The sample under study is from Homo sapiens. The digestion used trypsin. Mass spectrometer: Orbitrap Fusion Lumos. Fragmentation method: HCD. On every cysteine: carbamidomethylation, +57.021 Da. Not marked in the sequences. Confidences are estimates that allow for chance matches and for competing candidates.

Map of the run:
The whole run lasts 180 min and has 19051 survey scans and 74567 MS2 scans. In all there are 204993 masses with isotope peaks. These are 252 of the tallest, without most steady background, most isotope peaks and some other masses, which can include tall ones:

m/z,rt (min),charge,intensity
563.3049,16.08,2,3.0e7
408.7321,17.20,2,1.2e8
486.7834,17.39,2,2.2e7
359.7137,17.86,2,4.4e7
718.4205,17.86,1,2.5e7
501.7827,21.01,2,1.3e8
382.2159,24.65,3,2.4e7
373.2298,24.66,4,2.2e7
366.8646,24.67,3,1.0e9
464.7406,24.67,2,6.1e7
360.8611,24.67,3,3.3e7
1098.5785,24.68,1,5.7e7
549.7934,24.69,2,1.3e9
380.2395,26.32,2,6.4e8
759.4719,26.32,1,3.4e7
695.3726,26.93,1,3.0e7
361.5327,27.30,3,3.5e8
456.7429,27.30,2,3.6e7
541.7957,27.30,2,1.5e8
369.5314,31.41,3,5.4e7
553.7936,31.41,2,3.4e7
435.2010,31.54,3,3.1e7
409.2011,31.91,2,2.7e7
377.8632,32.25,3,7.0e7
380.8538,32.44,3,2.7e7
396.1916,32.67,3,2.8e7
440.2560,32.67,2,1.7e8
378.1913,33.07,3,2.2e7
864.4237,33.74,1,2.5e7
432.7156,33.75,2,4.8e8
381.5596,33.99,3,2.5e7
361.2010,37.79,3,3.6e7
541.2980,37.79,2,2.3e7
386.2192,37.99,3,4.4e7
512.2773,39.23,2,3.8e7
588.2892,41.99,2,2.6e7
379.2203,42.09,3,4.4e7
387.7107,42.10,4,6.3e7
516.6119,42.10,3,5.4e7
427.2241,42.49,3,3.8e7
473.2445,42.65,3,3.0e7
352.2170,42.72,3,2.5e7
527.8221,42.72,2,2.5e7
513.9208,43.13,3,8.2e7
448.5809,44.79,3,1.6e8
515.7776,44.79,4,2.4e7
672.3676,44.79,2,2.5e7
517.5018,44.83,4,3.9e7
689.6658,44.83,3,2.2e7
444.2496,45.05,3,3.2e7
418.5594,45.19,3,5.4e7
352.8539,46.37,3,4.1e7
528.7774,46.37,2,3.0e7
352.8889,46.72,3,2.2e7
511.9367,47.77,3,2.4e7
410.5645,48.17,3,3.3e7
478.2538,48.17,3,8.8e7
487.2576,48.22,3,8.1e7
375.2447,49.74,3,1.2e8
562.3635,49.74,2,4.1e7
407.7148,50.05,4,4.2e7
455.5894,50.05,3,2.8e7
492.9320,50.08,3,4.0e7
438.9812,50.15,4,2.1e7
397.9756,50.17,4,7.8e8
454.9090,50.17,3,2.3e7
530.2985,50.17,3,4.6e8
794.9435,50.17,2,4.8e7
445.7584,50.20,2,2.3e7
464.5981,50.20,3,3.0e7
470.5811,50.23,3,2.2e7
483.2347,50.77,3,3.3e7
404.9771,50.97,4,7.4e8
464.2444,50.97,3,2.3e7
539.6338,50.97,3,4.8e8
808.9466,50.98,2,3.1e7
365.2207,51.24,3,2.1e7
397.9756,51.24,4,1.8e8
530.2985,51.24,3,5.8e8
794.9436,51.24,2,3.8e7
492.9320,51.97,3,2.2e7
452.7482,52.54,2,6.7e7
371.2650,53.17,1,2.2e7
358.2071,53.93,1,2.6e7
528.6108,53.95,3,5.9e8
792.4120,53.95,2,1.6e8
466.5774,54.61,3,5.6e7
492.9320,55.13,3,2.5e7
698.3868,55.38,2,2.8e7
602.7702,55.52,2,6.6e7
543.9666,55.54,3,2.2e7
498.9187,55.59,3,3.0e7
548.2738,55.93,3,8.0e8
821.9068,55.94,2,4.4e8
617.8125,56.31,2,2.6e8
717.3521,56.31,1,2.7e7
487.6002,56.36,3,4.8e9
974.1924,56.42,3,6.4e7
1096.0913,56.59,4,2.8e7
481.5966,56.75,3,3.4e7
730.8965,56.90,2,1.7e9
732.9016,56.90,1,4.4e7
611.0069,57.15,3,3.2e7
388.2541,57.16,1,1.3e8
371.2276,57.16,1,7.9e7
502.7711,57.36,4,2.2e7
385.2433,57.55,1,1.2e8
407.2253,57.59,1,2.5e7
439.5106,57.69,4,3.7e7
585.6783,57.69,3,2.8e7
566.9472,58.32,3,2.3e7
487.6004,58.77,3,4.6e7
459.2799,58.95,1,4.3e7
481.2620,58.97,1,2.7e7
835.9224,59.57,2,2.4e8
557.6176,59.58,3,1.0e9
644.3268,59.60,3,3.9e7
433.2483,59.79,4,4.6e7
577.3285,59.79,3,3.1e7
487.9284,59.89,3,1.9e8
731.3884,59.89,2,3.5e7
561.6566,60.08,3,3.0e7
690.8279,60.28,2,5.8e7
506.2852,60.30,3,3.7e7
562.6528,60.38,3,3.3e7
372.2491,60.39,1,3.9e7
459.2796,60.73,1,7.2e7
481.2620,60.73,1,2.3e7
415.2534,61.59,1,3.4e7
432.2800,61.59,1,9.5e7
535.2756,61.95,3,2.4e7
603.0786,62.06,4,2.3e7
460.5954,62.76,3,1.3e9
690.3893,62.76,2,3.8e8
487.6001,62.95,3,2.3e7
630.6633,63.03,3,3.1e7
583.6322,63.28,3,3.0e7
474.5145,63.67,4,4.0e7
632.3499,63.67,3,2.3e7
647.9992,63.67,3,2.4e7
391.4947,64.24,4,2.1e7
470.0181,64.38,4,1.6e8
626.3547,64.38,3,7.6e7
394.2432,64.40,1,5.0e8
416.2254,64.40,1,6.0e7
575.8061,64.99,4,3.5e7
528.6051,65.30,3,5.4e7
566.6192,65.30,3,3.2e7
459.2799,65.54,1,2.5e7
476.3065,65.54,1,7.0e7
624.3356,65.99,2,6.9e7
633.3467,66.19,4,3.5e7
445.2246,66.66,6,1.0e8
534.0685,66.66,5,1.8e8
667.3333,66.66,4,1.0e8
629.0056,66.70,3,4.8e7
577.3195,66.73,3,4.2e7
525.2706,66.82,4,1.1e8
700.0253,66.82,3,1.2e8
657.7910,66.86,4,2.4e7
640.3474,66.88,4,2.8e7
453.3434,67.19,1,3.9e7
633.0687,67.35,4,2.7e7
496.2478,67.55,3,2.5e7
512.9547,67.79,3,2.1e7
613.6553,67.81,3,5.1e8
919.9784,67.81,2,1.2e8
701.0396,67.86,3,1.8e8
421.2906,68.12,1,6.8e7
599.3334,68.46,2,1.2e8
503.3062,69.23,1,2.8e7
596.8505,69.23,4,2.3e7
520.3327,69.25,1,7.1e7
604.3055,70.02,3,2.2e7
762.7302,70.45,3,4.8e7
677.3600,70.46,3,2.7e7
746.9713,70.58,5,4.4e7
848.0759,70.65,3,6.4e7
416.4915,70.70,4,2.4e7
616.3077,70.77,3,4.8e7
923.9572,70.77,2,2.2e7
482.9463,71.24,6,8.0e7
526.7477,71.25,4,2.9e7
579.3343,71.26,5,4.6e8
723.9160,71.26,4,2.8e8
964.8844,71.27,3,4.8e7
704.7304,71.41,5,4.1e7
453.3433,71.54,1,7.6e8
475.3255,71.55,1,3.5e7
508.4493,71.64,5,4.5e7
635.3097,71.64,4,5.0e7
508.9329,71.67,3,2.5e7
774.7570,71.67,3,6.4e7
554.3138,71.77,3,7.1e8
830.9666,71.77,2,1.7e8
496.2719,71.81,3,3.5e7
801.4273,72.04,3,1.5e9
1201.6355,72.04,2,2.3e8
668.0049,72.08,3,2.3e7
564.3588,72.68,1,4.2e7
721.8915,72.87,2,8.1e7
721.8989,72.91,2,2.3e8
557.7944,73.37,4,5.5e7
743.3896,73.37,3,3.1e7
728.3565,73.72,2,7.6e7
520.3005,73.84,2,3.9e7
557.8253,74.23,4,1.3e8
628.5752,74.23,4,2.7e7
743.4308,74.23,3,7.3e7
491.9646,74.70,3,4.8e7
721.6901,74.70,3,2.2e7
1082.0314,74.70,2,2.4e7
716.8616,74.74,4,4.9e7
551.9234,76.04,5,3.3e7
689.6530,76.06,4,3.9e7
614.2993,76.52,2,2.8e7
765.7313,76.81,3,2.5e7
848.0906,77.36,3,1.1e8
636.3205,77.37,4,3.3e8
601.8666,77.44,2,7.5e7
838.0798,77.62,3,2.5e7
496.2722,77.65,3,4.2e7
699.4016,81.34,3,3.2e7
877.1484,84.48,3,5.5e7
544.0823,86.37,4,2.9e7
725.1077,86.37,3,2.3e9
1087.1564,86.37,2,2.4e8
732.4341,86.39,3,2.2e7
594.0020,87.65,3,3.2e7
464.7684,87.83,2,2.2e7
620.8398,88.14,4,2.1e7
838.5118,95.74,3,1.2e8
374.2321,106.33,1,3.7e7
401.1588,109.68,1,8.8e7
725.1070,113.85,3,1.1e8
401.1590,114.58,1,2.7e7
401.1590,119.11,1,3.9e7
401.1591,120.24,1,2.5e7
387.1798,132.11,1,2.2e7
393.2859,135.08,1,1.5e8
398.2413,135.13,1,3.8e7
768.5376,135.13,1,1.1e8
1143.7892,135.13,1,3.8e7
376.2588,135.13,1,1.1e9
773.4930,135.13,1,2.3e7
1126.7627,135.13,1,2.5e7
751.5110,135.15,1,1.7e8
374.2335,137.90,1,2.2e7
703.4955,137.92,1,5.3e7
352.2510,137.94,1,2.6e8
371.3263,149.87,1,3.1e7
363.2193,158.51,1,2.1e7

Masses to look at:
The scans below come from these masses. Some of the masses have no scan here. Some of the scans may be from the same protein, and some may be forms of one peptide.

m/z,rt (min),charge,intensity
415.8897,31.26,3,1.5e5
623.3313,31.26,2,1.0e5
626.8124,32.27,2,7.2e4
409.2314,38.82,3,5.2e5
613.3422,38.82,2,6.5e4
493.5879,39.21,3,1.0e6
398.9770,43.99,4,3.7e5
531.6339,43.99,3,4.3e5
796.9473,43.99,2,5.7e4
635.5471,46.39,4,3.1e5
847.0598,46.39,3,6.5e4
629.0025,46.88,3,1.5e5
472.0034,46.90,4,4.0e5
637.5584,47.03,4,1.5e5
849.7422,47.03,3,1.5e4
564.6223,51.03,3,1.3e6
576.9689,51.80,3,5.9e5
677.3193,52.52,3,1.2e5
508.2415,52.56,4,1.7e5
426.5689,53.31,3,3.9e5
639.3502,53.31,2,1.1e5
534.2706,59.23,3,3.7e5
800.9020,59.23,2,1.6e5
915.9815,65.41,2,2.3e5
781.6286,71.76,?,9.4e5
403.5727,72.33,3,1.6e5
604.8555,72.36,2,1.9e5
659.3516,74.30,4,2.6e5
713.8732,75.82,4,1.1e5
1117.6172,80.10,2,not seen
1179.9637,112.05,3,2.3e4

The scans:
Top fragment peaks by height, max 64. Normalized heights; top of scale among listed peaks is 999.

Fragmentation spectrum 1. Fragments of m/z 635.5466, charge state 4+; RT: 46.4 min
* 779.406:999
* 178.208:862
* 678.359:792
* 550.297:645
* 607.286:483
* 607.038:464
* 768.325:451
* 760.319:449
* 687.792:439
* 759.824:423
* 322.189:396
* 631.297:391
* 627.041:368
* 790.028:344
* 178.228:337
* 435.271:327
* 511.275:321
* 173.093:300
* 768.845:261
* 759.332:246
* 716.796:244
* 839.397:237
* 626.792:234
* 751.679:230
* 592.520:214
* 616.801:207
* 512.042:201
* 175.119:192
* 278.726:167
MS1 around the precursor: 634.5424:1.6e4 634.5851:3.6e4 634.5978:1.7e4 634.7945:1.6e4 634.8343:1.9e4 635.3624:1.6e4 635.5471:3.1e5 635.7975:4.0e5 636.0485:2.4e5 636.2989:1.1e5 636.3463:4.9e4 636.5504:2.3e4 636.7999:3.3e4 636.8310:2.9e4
Assigned peaks:
* 175.12 = y1 +R
* 322.19 = y2 +F
* 435.27 = y3 +L
* 550.30 = y4 +D
* 678.36 = y5 +Q
* 779.41 = y6 +T
* 511.28 = y7 2+ +K(+114.04)
* 173.09 = b2 +TA
* 687.79 = b13 2+
* 759.82 = b15 2+ +GS
* 631.30 = parent-NH3 4+
* 760.32 = b15 2+ 13C
Assignment: TAADKDRGEEDADGSK(+114.04)TQDLFR
Probability correct: 0.90
Alternative assignments: none found
From: Eukaryotic translation initiation factor 4 gamma 1 (EIF4G1, Q04637)

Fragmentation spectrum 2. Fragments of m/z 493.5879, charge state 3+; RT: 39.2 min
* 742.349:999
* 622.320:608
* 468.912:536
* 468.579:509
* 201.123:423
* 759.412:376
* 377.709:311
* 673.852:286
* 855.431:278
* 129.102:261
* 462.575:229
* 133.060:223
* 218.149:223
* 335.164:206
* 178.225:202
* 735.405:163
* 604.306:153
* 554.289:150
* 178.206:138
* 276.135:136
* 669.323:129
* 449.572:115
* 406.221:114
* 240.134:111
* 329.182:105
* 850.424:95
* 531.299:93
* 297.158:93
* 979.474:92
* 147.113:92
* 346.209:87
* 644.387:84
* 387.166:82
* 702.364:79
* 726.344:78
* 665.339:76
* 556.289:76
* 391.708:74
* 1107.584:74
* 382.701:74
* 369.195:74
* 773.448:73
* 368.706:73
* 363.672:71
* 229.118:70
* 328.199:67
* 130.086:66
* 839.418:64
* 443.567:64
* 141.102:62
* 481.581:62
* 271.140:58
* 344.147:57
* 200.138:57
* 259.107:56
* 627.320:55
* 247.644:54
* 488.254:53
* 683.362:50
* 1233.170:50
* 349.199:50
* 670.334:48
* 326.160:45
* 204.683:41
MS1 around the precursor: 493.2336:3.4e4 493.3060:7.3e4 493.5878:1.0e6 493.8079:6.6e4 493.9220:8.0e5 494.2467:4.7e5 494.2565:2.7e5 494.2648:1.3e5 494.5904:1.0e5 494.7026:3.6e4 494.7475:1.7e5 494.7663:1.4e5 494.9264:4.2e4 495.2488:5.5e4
Assigned peaks:
* 147.11 = y1 +K
* 218.15 = y2 +A
* 346.21 = y3 +Q
* 622.32 = y5 +EF
* 735.41 = y6 +L
* 850.42 = y7 +D
* 979.47 = y8 +E
* 554.29 = y9 2+ +K
* 129.10 = y1-H2O
* 130.09 = y1-NH3
* 200.14 = y2-H2O
* 201.12 = y2-NH3
* 328.20 = y3-H2O
* 329.18 = y3-NH3
* 604.31 = y5-H2O
* 726.34 = b5-H2O
* 363.67 = b5-H2O 2+
* 839.42 = b6-H2O
Assignment: EK(+114.04)KEDLEFQAK
Probability correct: 0.80
Alternative assignments: EKK(+114.04)EDLEFQAK (0.20)
Same sequence; the site is what is uncertain.
From: DNA repair protein complementing XP-C cells (XPC, Q01831)

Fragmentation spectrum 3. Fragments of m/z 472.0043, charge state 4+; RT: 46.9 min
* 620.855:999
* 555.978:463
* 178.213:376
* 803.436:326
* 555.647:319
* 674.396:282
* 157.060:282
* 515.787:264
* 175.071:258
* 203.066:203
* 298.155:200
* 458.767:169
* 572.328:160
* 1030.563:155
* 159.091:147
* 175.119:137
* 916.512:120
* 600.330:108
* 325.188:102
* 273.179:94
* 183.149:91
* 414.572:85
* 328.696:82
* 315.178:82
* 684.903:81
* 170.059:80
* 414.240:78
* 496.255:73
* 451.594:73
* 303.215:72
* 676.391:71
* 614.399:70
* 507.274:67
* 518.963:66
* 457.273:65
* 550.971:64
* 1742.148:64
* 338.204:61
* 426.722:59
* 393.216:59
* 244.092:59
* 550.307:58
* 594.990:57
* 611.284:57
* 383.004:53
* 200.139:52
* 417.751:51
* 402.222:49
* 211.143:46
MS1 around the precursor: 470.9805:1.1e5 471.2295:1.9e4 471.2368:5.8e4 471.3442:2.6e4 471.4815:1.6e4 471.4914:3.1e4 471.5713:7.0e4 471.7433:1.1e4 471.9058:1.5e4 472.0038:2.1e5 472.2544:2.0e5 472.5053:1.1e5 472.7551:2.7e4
Assigned peaks:
* 175.12 = y1 +R
* 303.22 = y2 +K
* 273.18 = y3 2+ +K(+114.04)
* 674.40 = y4 +E
* 803.44 = y5 +E
* 402.22 = y5 2+
* 916.51 = y6 +L
* 458.77 = y6 2+
* 1030.56 = y7 +N
* 515.79 = y7 2+
* 572.33 = y8 2+ +L
* 620.86 = y9 2+ +P
* 414.24 = y9 3+
* 684.90 = y10 2+ +K
* 518.96 = y11 3+ +W
* 203.07 = b2 +SD
* 328.70 = y4-H2O 2+
* 393.22 = y5-H2O 2+
* 507.27 = y7-NH3 2+
* 676.39 = y10-NH3 2+
* 175.07 = a2
* 183.15 = internal PL-CO
* 211.14 = internal PL
* 244.09 = internal DQ
* 325.19 = internal PLN
* 159.09 = Imm-W
* 414.57 = y9 3+ 13C
Assignment: SDQWKPLNLEEK(+114.04)KR
Probability correct: 0.95
Alternative assignments: none found
From: Eukaryotic translation initiation factor 4 gamma 1 (EIF4G1, Q04637)

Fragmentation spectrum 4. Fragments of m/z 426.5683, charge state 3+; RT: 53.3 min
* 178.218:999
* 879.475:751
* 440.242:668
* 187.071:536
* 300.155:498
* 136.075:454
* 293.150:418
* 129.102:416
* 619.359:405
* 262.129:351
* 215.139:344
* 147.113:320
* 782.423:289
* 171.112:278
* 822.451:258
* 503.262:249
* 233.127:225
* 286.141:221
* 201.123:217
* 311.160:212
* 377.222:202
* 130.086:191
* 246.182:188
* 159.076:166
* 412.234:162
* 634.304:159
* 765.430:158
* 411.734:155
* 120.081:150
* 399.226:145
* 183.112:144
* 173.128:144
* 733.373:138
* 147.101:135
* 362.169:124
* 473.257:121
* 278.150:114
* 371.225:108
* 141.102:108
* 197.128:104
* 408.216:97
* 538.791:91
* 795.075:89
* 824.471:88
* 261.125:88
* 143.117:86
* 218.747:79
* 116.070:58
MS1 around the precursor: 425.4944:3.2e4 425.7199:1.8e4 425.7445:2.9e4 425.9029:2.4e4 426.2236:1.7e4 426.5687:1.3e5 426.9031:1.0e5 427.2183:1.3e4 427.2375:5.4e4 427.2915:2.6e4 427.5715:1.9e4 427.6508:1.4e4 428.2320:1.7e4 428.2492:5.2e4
Assigned peaks:
* 147.11 = y1 +K
* 246.18 = y2 +V
* 377.22 = y3 +M
* 619.36 = y4 +K(+114.04)
* 782.42 = y5 +Y
* 879.48 = y6 +P
* 440.24 = y6 2+
* 171.11 = b2 +LG
* 300.16 = b3 +E
* 399.23 = b4 +V
* 129.10 = y1-H2O
* 130.09 = y1-NH3
* 143.12 = a2
* 286.14 = internal GEV
* 473.26 = internal K(+114.04)MV
* 503.26 = internal PYK(+114.04)
* 634.30 = internal PYK(+114.04)M
* 733.37 = internal PYK(+114.04)MV
* 136.08 = Imm-Y
Assignment: LGEVPYK(+114.04)MVK
Probability correct: 0.99
Alternative assignments: none found
From: DNA repair protein complementing XP-C cells (XPC, Q01831)

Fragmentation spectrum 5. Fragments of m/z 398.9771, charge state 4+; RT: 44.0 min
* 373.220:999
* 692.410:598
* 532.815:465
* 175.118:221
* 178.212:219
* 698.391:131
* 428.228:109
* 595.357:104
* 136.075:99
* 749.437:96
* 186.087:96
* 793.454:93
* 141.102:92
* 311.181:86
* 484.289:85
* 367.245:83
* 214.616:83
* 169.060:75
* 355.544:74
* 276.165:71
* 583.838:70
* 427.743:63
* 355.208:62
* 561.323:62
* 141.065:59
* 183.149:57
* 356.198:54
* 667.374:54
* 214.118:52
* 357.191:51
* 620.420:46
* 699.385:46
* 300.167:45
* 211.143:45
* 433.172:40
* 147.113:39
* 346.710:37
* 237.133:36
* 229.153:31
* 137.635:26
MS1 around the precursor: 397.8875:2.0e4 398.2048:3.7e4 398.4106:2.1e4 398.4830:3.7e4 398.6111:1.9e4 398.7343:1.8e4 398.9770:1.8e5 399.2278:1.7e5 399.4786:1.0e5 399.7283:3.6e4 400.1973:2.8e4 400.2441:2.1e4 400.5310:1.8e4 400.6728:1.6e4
Assigned peaks:
* 175.12 = y1 +R
* 276.17 = y2 +T
* 373.22 = y3 +P
* 698.39 = y6 +PLD
* 427.74 = y7 2+ +R
* 484.29 = y8 2+ +L
* 532.82 = y9 2+ +P
* 355.54 = y9 3+
* 186.09 = b2 +AN
* 428.23 = b3 +K(+114.04)
* 214.62 = b3 2+
* 355.21 = y3-H2O
* 169.06 = b2-NH3
* 183.15 = internal PL-CO
* 211.14 = internal PL
* 357.19 = internal NK(+114.04)
* 367.25 = internal PLR
* 692.41 = internal PLRPLD
Assignment: ANK(+114.04)TPLRPLDPTR
Probability correct: 0.99
Alternative assignments: none found
From: Eukaryotic translation initiation factor 4 gamma 1 (EIF4G1, Q04637)

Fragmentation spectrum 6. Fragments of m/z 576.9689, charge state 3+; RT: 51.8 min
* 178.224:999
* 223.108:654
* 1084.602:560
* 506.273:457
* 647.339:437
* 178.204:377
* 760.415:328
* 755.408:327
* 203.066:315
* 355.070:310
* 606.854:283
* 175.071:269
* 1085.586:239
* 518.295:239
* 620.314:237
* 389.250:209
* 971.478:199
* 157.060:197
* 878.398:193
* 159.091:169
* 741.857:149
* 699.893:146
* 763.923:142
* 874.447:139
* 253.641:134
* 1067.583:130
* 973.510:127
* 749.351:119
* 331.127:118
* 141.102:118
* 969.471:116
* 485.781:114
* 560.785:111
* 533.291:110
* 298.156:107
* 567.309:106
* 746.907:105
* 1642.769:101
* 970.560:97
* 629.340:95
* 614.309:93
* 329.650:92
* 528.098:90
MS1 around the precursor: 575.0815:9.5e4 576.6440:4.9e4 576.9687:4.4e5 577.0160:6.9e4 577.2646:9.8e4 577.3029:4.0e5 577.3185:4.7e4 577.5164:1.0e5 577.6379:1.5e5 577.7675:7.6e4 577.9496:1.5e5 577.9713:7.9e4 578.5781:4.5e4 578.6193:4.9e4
Against scan 3, the neutral mass is about 156.10 Da lighter. The peaks in common include scan 3's b2. Moved by the same mass, divided by the ion's charge: scan 3's y4 to 518.30 (y3 here), y5 to 647.34 (y4 here), y6 to 760.42 (y5 here), y10 2+ to 606.85 (y9 2+ here).
Assigned peaks:
* 389.25 = y2 +K(+114.04)K
* 518.30 = y3 +E
* 647.34 = y4 +E
* 760.42 = y5 +L
* 1084.60 = y8 +PLN
* 606.85 = y9 2+ +K
* 699.89 = y10 2+ +W
* 763.92 = y11 2+ +Q
* 203.07 = b2 +SD
* 331.13 = b3 +Q
* 969.47 = b8
* 1067.58 = y8-NH3
* 755.41 = y11-NH3 2+
* 175.07 = a2
* 159.09 = Imm-W
Assignment: SDQWKPLNLEEK(+114.04)K
Probability correct: 0.55
Alternative assignments: SDQWKPLNLEEKK(+114.04) (0.45)
Same sequence; the site is what is uncertain.
From: Eukaryotic translation initiation factor 4 gamma 1 (EIF4G1, Q04637)

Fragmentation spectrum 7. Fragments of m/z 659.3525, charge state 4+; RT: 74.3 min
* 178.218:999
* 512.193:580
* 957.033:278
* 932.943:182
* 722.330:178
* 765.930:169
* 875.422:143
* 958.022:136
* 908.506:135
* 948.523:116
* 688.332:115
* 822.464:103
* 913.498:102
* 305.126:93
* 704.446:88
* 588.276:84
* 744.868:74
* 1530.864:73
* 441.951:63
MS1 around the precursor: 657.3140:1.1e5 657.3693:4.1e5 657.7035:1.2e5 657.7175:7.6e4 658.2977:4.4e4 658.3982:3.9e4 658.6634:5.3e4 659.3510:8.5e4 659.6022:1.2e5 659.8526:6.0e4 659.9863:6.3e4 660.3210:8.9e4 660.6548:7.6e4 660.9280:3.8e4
Assigned peaks:
* 704.45 = y6
* 1530.86 = y12
* 765.93 = y12 2+
* 822.46 = y13 2+ +I
* 908.51 = y15 2+ +TA
* 957.03 = y16 2+ +P
* 512.19 = b4
* 305.13 = b5 2+ +P
* 722.33 = b6 +L
* 948.52 = y16-NH3 2+
Assignment: HMDQPLPTAIGLYK(+114.04)NHPLYALK
Probability correct: 0.80
Alternative assignments: HMDQPLPTAIGLYKNHPLYALK(+114.04) (0.10)
Same sequence; the site is what is uncertain.
From: DNA repair protein complementing XP-C cells (XPC, Q01831)

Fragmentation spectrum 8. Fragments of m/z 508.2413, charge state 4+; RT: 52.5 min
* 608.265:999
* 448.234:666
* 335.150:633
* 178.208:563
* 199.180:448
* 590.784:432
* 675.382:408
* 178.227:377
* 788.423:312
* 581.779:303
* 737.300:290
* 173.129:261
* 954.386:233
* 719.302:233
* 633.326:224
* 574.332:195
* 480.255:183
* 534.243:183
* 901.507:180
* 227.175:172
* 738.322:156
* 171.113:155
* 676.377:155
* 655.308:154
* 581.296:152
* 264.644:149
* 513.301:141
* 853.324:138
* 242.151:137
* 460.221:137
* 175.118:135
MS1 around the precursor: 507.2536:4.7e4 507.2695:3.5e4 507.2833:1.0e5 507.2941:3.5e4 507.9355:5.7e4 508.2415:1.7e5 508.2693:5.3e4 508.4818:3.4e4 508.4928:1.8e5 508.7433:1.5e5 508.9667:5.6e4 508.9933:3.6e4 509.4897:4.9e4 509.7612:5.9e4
Assigned peaks:
* 175.12 = y1 +R
* 335.15 = y2 +C
* 448.23 = y3 +L
* 608.27 = y4 +C
* 737.30 = y5 +E
* 227.18 = b2 +LL
* 590.78 = b9 2+
* 719.30 = y5-H2O
* 581.78 = b9-H2O 2+
* 199.18 = a2
Assignment: LLK(+114.04)NHDEESLECLCR
Probability correct: 0.99
Alternative assignments: none found
From: Eukaryotic translation initiation factor 4 gamma 1 (EIF4G1, Q04637) (or a close relative)

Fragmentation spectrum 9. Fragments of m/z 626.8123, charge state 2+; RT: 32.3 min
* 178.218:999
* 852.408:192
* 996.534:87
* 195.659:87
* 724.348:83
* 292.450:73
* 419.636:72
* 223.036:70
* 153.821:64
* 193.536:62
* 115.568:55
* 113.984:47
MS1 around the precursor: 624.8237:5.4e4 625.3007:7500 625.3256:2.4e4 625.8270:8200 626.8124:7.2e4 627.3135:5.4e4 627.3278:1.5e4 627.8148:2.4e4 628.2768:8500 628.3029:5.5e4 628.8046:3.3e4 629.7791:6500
Assigned peaks:
* 724.35 = y6
* 852.41 = y7 +Q
Assignment: GTK(+114.04)QEETFAK
Probability correct: 0.60
Alternative assignments: none found
From: DNA repair protein complementing XP-C cells (XPC, Q01831), if the peptide is right

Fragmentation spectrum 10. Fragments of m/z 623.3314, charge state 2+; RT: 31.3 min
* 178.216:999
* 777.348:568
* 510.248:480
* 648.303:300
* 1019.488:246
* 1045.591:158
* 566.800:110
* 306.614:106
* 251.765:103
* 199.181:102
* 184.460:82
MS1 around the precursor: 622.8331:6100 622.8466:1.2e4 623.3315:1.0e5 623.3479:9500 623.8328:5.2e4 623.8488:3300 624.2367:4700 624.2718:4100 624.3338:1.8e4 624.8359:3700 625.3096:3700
Assigned peaks:
* 648.30 = y6
* 777.35 = y7 +E
* 1019.49 = y8 +K(+114.04)
* 510.25 = y8 2+
* 199.18 = a2
Assignment: LLK(+114.04)EGSSNQR
Probability correct: 0.90
Alternative assignments: none found
From: Eukaryotic translation initiation factor 4 gamma 1 (EIF4G1, Q04637)

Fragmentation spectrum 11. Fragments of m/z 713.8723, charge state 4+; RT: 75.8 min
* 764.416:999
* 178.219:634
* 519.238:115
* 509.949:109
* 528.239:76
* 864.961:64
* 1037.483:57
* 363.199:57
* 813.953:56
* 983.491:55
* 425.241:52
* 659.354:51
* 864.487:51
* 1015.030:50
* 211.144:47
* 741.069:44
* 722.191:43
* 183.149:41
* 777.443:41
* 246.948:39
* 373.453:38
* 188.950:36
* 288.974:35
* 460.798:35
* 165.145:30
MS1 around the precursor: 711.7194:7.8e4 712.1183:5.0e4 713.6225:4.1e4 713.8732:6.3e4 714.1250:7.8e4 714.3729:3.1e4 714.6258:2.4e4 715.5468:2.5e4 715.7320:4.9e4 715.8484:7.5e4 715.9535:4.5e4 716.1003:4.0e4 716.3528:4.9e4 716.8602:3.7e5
Assigned peaks:
* 363.20 = y3 +TSR
* 659.35 = y11 2+
* 764.42 = y13 2+ +PI
* 509.95 = y13 3+
* 813.95 = y14 2+ +V
* 864.49 = y15 2+ +T
* 183.15 = internal LP-CO
* 211.14 = internal LP
* 425.24 = internal PLVD
Assignment: GLPLVDDGGWNTVPISK(+114.04)GSRPIDTSR as its M+1 isotope
Probability correct: 0.50
Alternative assignments: GLPLVDDGGWN(+0.98)TVPISK(+114.04)GSRPIDTSR (0.10)
The extra dalton could be deamidation or an isotope peak.
From: Eukaryotic translation initiation factor 4 gamma 1 (EIF4G1, Q04637), if the peptide is right

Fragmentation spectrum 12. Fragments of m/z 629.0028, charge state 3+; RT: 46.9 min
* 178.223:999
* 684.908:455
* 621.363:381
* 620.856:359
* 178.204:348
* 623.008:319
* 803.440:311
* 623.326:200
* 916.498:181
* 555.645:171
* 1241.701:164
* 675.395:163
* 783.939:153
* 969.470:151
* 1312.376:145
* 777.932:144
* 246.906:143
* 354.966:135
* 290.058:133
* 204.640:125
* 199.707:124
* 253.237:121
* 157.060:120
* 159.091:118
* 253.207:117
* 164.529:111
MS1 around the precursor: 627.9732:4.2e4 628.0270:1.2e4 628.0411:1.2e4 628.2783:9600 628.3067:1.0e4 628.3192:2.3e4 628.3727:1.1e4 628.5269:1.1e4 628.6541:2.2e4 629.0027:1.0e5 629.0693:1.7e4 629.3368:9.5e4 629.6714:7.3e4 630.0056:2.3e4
Assigned peaks:
* 803.44 = y5
* 620.86 = y9 2+
* 684.91 = y10 2+ +K
* 777.93 = y11 2+ +W
* 969.47 = b8
* 623.01 = parent-H2O 3+
* 623.33 = parent-NH3 3+
* 159.09 = Imm-W
* 621.36 = y9 2+ 13C
Assignment: SDQWKPLNLEEKK(+114.04)R
Probability correct: 0.45
Alternative assignments: SDQWKPLNLEEK(+114.04)KR (0.45)
Same sequence; the site is what is uncertain.
From: Eukaryotic translation initiation factor 4 gamma 1 (EIF4G1, Q04637)

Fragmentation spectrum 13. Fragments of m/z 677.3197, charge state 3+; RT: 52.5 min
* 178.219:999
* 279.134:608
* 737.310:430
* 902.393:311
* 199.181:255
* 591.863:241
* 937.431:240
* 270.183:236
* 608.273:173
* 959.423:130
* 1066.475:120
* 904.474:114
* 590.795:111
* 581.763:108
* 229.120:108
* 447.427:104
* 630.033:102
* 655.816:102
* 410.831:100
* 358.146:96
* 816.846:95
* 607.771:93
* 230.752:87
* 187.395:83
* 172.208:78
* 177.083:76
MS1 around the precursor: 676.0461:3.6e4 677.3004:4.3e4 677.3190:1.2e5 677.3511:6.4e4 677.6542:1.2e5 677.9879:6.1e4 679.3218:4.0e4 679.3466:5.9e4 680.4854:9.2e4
Same neutral mass as scan 8, at another charge and at about the same time. Shared peaks include that scan's b9 2+, y4 and y5.
Assigned peaks:
* 608.27 = y4
* 737.31 = y5 +E
* 937.43 = y7 +SL
* 1066.48 = y8 +E
* 902.39 = y13 2+
* 590.80 = b9 2+
* 199.18 = a2
Assignment: LLK(+114.04)NHDEESLECLCR
Probability correct: 0.90
Alternative assignments: none found
From: Eukaryotic translation initiation factor 4 gamma 1 (EIF4G1, Q04637) (or a close relative)

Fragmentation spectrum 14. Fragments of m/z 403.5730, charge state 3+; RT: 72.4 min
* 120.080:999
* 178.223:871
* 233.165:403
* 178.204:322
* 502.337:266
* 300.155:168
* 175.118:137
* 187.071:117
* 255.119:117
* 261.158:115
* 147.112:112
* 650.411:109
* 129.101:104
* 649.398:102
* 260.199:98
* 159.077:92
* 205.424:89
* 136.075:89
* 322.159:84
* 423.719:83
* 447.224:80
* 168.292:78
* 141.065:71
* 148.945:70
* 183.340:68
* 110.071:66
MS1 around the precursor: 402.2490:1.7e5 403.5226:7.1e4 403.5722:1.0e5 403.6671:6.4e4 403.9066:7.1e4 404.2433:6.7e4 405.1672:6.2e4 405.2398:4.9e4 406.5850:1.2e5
Assigned peaks:
* 147.11 = y1 +K
* 260.20 = y2 +L
* 502.34 = y3 +K(+114.04)
* 649.40 = y4 +F
* 261.16 = b2 +FI
* 447.22 = b4 +GE
* 129.10 = y1-H2O
* 233.17 = a2
* 159.08 = internal GE-CO
* 187.07 = internal GE
* 300.16 = internal IGE
* 120.08 = Imm-F
Assignment: FIGELFK(+114.04)LK
Probability correct: 0.99
Alternative assignments: none found
From: Eukaryotic translation initiation factor 4 gamma 1 (EIF4G1, Q04637) (or a close relative)

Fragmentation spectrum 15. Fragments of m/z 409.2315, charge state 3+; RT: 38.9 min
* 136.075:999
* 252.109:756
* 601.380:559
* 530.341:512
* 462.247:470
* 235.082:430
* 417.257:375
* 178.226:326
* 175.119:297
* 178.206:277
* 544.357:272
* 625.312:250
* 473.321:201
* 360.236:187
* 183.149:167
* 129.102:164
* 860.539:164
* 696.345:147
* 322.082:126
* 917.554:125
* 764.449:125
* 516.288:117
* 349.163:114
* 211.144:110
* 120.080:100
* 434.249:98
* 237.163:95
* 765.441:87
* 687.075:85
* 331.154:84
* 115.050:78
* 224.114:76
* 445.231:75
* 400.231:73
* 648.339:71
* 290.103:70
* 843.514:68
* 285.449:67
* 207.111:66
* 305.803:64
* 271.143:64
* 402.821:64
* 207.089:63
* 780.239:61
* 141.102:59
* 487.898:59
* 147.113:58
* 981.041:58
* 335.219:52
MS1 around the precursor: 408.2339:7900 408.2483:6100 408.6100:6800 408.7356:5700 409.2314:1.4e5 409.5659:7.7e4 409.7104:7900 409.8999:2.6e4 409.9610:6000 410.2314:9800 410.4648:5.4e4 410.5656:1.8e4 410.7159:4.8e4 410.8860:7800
Assigned peaks:
* 175.12 = y1 +R
* 417.26 = y2 +K(+114.04)
* 530.34 = y3 +L
* 601.38 = y4 +A
* 764.45 = y5 +Y
* 252.11 = b2 +NH
* 349.16 = b3 +P
* 462.25 = b4 +L
* 625.31 = b5 +Y
* 696.35 = b6 +A
* 400.23 = y2-NH3
* 235.08 = b2-NH3
* 331.15 = b3-H2O
* 224.11 = a2
* 434.25 = a4
* 183.15 = internal PL-CO
* 211.14 = internal PL
* 136.08 = Imm-Y
Assignment: NHPLYALK(+114.04)R
Probability correct: 0.99
Alternative assignments: none found
From: DNA repair protein complementing XP-C cells (XPC, Q01831)

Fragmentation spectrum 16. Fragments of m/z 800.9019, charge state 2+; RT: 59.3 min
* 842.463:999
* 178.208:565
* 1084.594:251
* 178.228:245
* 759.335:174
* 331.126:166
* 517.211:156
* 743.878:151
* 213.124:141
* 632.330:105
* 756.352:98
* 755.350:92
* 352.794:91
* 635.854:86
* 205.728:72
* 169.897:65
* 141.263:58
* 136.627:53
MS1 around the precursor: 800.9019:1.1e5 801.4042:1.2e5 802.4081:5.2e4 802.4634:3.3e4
Assigned peaks:
* 632.33 = y5
* 842.46 = y7 +PL
* 1084.59 = y8 +K(+114.04)
* 635.85 = y9 2+ +W
* 331.13 = b3 +SDQ
* 517.21 = b4 +W
* 759.34 = b5 +K(+114.04)
Assignment: SDQWK(+114.04)PLNLEEK
Probability correct: 0.90
Alternative assignments: none found
From: Eukaryotic translation initiation factor 4 gamma 1 (EIF4G1, Q04637)

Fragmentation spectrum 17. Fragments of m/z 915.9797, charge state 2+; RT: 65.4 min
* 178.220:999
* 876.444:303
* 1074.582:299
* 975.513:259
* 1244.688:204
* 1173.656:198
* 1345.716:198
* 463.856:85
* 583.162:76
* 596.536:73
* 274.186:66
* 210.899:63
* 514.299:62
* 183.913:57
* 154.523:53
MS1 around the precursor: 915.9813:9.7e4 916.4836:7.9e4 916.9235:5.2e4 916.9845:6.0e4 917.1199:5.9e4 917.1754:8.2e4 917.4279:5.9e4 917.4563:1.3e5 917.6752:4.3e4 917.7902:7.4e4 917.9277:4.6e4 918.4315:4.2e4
Assigned peaks:
* 274.19 = y2 +VR
* 876.44 = y8
* 975.51 = y9 +V
* 1074.58 = y10 +V
* 1173.66 = y11 +V
* 1244.69 = y12 +A
* 514.30 = internal K(+114.04)TAV
Assignment: ENK(+114.04)TAVVVGTITDDVR
Probability correct: 0.90
Alternative assignments: none found
From: Large ribosomal subunit protein eL18 (RPL18, Q07020)

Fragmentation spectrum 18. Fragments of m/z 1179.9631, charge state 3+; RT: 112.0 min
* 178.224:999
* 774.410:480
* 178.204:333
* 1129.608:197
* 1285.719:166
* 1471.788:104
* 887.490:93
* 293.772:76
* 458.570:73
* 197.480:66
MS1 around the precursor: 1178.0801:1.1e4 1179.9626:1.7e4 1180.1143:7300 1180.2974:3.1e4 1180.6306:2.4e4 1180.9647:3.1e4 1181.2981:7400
Assigned peaks:
* 774.41 = y7
* 887.49 = y8 +L
* 1129.61 = y10 +EL
* 1285.72 = y12 +GV
* 1471.79 = y13 +W
Assignment: AK(+114.04)GSALDPAAQAFLLEQQLWGVELLPSSLQSR
Probability correct: 0.60
Alternative assignments: none found
From: Protein phosphatase 1 regulatory subunit 15B (PPP1R15B, Q5SWA1), if the peptide is right

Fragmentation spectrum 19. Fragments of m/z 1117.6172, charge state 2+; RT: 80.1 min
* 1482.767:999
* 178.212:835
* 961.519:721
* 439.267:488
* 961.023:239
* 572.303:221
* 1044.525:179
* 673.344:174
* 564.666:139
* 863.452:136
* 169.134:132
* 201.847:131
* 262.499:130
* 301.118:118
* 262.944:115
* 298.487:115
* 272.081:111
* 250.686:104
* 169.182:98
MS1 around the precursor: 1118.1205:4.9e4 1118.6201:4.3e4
Assigned peaks:
* 572.30 = y5
* 673.34 = y6 +T
* 1044.53 = y9 +EIE
* 1482.77 = y13
* 961.02 = y16 2+ +PVK(+114.04)
* 439.27 = internal PVK(+114.04)
Assignment: SLLPVK(+114.04)PVEIEIETPEQAK
Probability correct: 0.90
Alternative assignments: none found
From: DNA repair protein complementing XP-C cells (XPC, Q01831)

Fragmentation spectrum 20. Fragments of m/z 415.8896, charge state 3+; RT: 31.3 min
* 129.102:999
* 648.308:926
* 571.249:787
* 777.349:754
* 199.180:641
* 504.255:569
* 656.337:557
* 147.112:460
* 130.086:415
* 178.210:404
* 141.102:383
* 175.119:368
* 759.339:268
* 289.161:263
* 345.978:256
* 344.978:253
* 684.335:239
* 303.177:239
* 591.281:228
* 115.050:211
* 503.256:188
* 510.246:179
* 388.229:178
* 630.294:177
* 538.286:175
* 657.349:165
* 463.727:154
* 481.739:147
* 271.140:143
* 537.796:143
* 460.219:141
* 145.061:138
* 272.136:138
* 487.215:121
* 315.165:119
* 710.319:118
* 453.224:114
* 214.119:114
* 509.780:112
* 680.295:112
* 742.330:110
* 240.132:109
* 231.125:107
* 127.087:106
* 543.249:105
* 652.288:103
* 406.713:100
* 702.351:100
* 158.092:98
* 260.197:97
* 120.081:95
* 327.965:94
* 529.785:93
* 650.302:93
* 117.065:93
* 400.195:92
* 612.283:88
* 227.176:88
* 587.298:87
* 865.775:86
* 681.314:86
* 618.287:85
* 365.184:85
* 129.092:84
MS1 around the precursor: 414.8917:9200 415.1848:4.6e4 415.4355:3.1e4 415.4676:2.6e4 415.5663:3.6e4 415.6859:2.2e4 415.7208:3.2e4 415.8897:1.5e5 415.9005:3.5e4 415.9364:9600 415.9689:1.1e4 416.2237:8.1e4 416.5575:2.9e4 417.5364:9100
Same neutral mass as scan 10, at another charge and at about the same time. Shared peaks include scan 10's y6, y7 and y8 2+.
Assigned peaks:
* 175.12 = y1 +R
* 303.18 = y2 +Q
* 504.26 = y4 +SN
* 591.28 = y5 +S
* 648.31 = y6 +G
* 777.35 = y7 +E
* 510.25 = y8 2+ +K(+114.04)
* 227.18 = b2 +LL
* 158.09 = y1-NH3
* 400.20 = y3-NH3
* 630.29 = y6-H2O
* 759.34 = y7-H2O
* 406.71 = b7-NH3 2+
* 463.73 = b8-NH3 2+
* 199.18 = a2
Assignment: LLK(+114.04)EGSSNQR
Probability correct: 0.99
Alternative assignments: none found
From: Eukaryotic translation initiation factor 4 gamma 1 (EIF4G1, Q04637)

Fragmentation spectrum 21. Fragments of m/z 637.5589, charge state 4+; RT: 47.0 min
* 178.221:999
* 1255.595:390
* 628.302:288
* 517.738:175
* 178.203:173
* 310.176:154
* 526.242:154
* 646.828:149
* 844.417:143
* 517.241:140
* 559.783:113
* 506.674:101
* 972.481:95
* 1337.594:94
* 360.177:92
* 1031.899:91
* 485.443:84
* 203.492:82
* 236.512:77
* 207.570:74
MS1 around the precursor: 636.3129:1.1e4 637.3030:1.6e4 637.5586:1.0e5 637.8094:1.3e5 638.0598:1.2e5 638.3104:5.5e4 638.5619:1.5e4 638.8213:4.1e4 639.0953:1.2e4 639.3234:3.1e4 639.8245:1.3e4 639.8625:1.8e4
Assigned peaks:
* 310.18 = y2 +YK
* 844.42 = y5 +K(+114.04)YE
* 972.48 = y6 +Q
* 1255.60 = y9 +PGE
* 628.30 = y9 2+
* 526.24 = b9 2+
* 360.18 = b6-H2O 2+
* 517.24 = b9-H2O 2+
* 517.74 = b9-NH3 2+
Assignment: EDKIHNAENIQPGEQK(+114.04)YEYK
Probability correct: 0.90
Alternative assignments: none found
From: Eukaryotic translation initiation factor 4 gamma 1 (EIF4G1, Q04637)

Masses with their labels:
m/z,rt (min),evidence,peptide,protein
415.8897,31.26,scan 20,LLK(+114.04)EGSSNQR,EIF4G1
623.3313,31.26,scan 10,LLK(+114.04)EGSSNQR,EIF4G1
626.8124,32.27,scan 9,GTK(+114.04)QEETFAK (uncertain),"XPC, if the peptide is right"
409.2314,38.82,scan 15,NHPLYALK(+114.04)R,XPC
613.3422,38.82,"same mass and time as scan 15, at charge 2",NHPLYALK(+114.04)R,XPC
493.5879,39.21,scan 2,EK(+114.04)KEDLEFQAK (site uncertain),XPC
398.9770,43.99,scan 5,ANK(+114.04)TPLRPLDPTR,EIF4G1
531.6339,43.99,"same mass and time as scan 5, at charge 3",ANK(+114.04)TPLRPLDPTR,EIF4G1
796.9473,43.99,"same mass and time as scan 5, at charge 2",ANK(+114.04)TPLRPLDPTR,EIF4G1
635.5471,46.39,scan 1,TAADKDRGEEDADGSK(+114.04)TQDLFR,EIF4G1
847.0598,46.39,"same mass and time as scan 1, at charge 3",TAADKDRGEEDADGSK(+114.04)TQDLFR,EIF4G1
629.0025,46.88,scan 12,SDQWKPLNLEEKK(+114.04)R (site uncertain),EIF4G1
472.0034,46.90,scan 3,SDQWKPLNLEEK(+114.04)KR,EIF4G1
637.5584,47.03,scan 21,EDKIHNAENIQPGEQK(+114.04)YEYK,EIF4G1
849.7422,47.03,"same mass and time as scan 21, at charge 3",EDKIHNAENIQPGEQK(+114.04)YEYK,EIF4G1
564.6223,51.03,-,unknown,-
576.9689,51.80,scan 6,SDQWKPLNLEEK(+114.04)K (site uncertain),EIF4G1
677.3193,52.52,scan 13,LLK(+114.04)NHDEESLECLCR,EIF4G1 (or a close relative)
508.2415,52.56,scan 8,LLK(+114.04)NHDEESLECLCR,EIF4G1 (or a close relative)
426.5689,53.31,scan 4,LGEVPYK(+114.04)MVK,XPC
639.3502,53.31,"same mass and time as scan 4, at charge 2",LGEVPYK(+114.04)MVK,XPC
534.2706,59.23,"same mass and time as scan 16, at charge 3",SDQWK(+114.04)PLNLEEK,EIF4G1
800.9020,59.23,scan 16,SDQWK(+114.04)PLNLEEK,EIF4G1
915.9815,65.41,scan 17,ENK(+114.04)TAVVVGTITDDVR,RPL18
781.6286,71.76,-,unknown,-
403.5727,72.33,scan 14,FIGELFK(+114.04)LK,EIF4G1 (or a close relative)
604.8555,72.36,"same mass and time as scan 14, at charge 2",FIGELFK(+114.04)LK,EIF4G1 (or a close relative)
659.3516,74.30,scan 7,HMDQPLPTAIGLYK(+114.04)NHPLYALK (site uncertain),XPC
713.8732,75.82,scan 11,GLPLVDDGGWNTVPISK(+114.04)GSRPIDTSR as its M+1 isotope (only a guess),"EIF4G1, if the peptide is right"
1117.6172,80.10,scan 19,SLLPVK(+114.04)PVEIEIETPEQAK,XPC
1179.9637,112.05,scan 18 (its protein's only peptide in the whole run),AK(+114.04)GSALDPAAQAFLLEQQLWGVELLPSSLQSR (uncertain),"PPP1R15B, if the peptide is right (rests on one peptide)"

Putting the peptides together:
- Scans 1, 3, 5, 6, 8, 10, 12, 13, 14, 16, 20 and 21: 9 peptides of Eukaryotic translation initiation factor 4 gamma 1 (EIF4G1, Q04637). These scans cover residues 578-611, 644-656, 741-762, 901-909, 923-937 and 1450-1459 of its 1599 residues. 2 of the peptides could also come from a close relative. Scan 11 may belong here too.
- Scans 2, 4, 7, 15 and 19: 5 peptides of DNA repair protein complementing XP-C cells (XPC, Q01831). These scans cover residues 156-174, 618-651 and 699-708 of its 940 residues. Scan 9 may belong here too.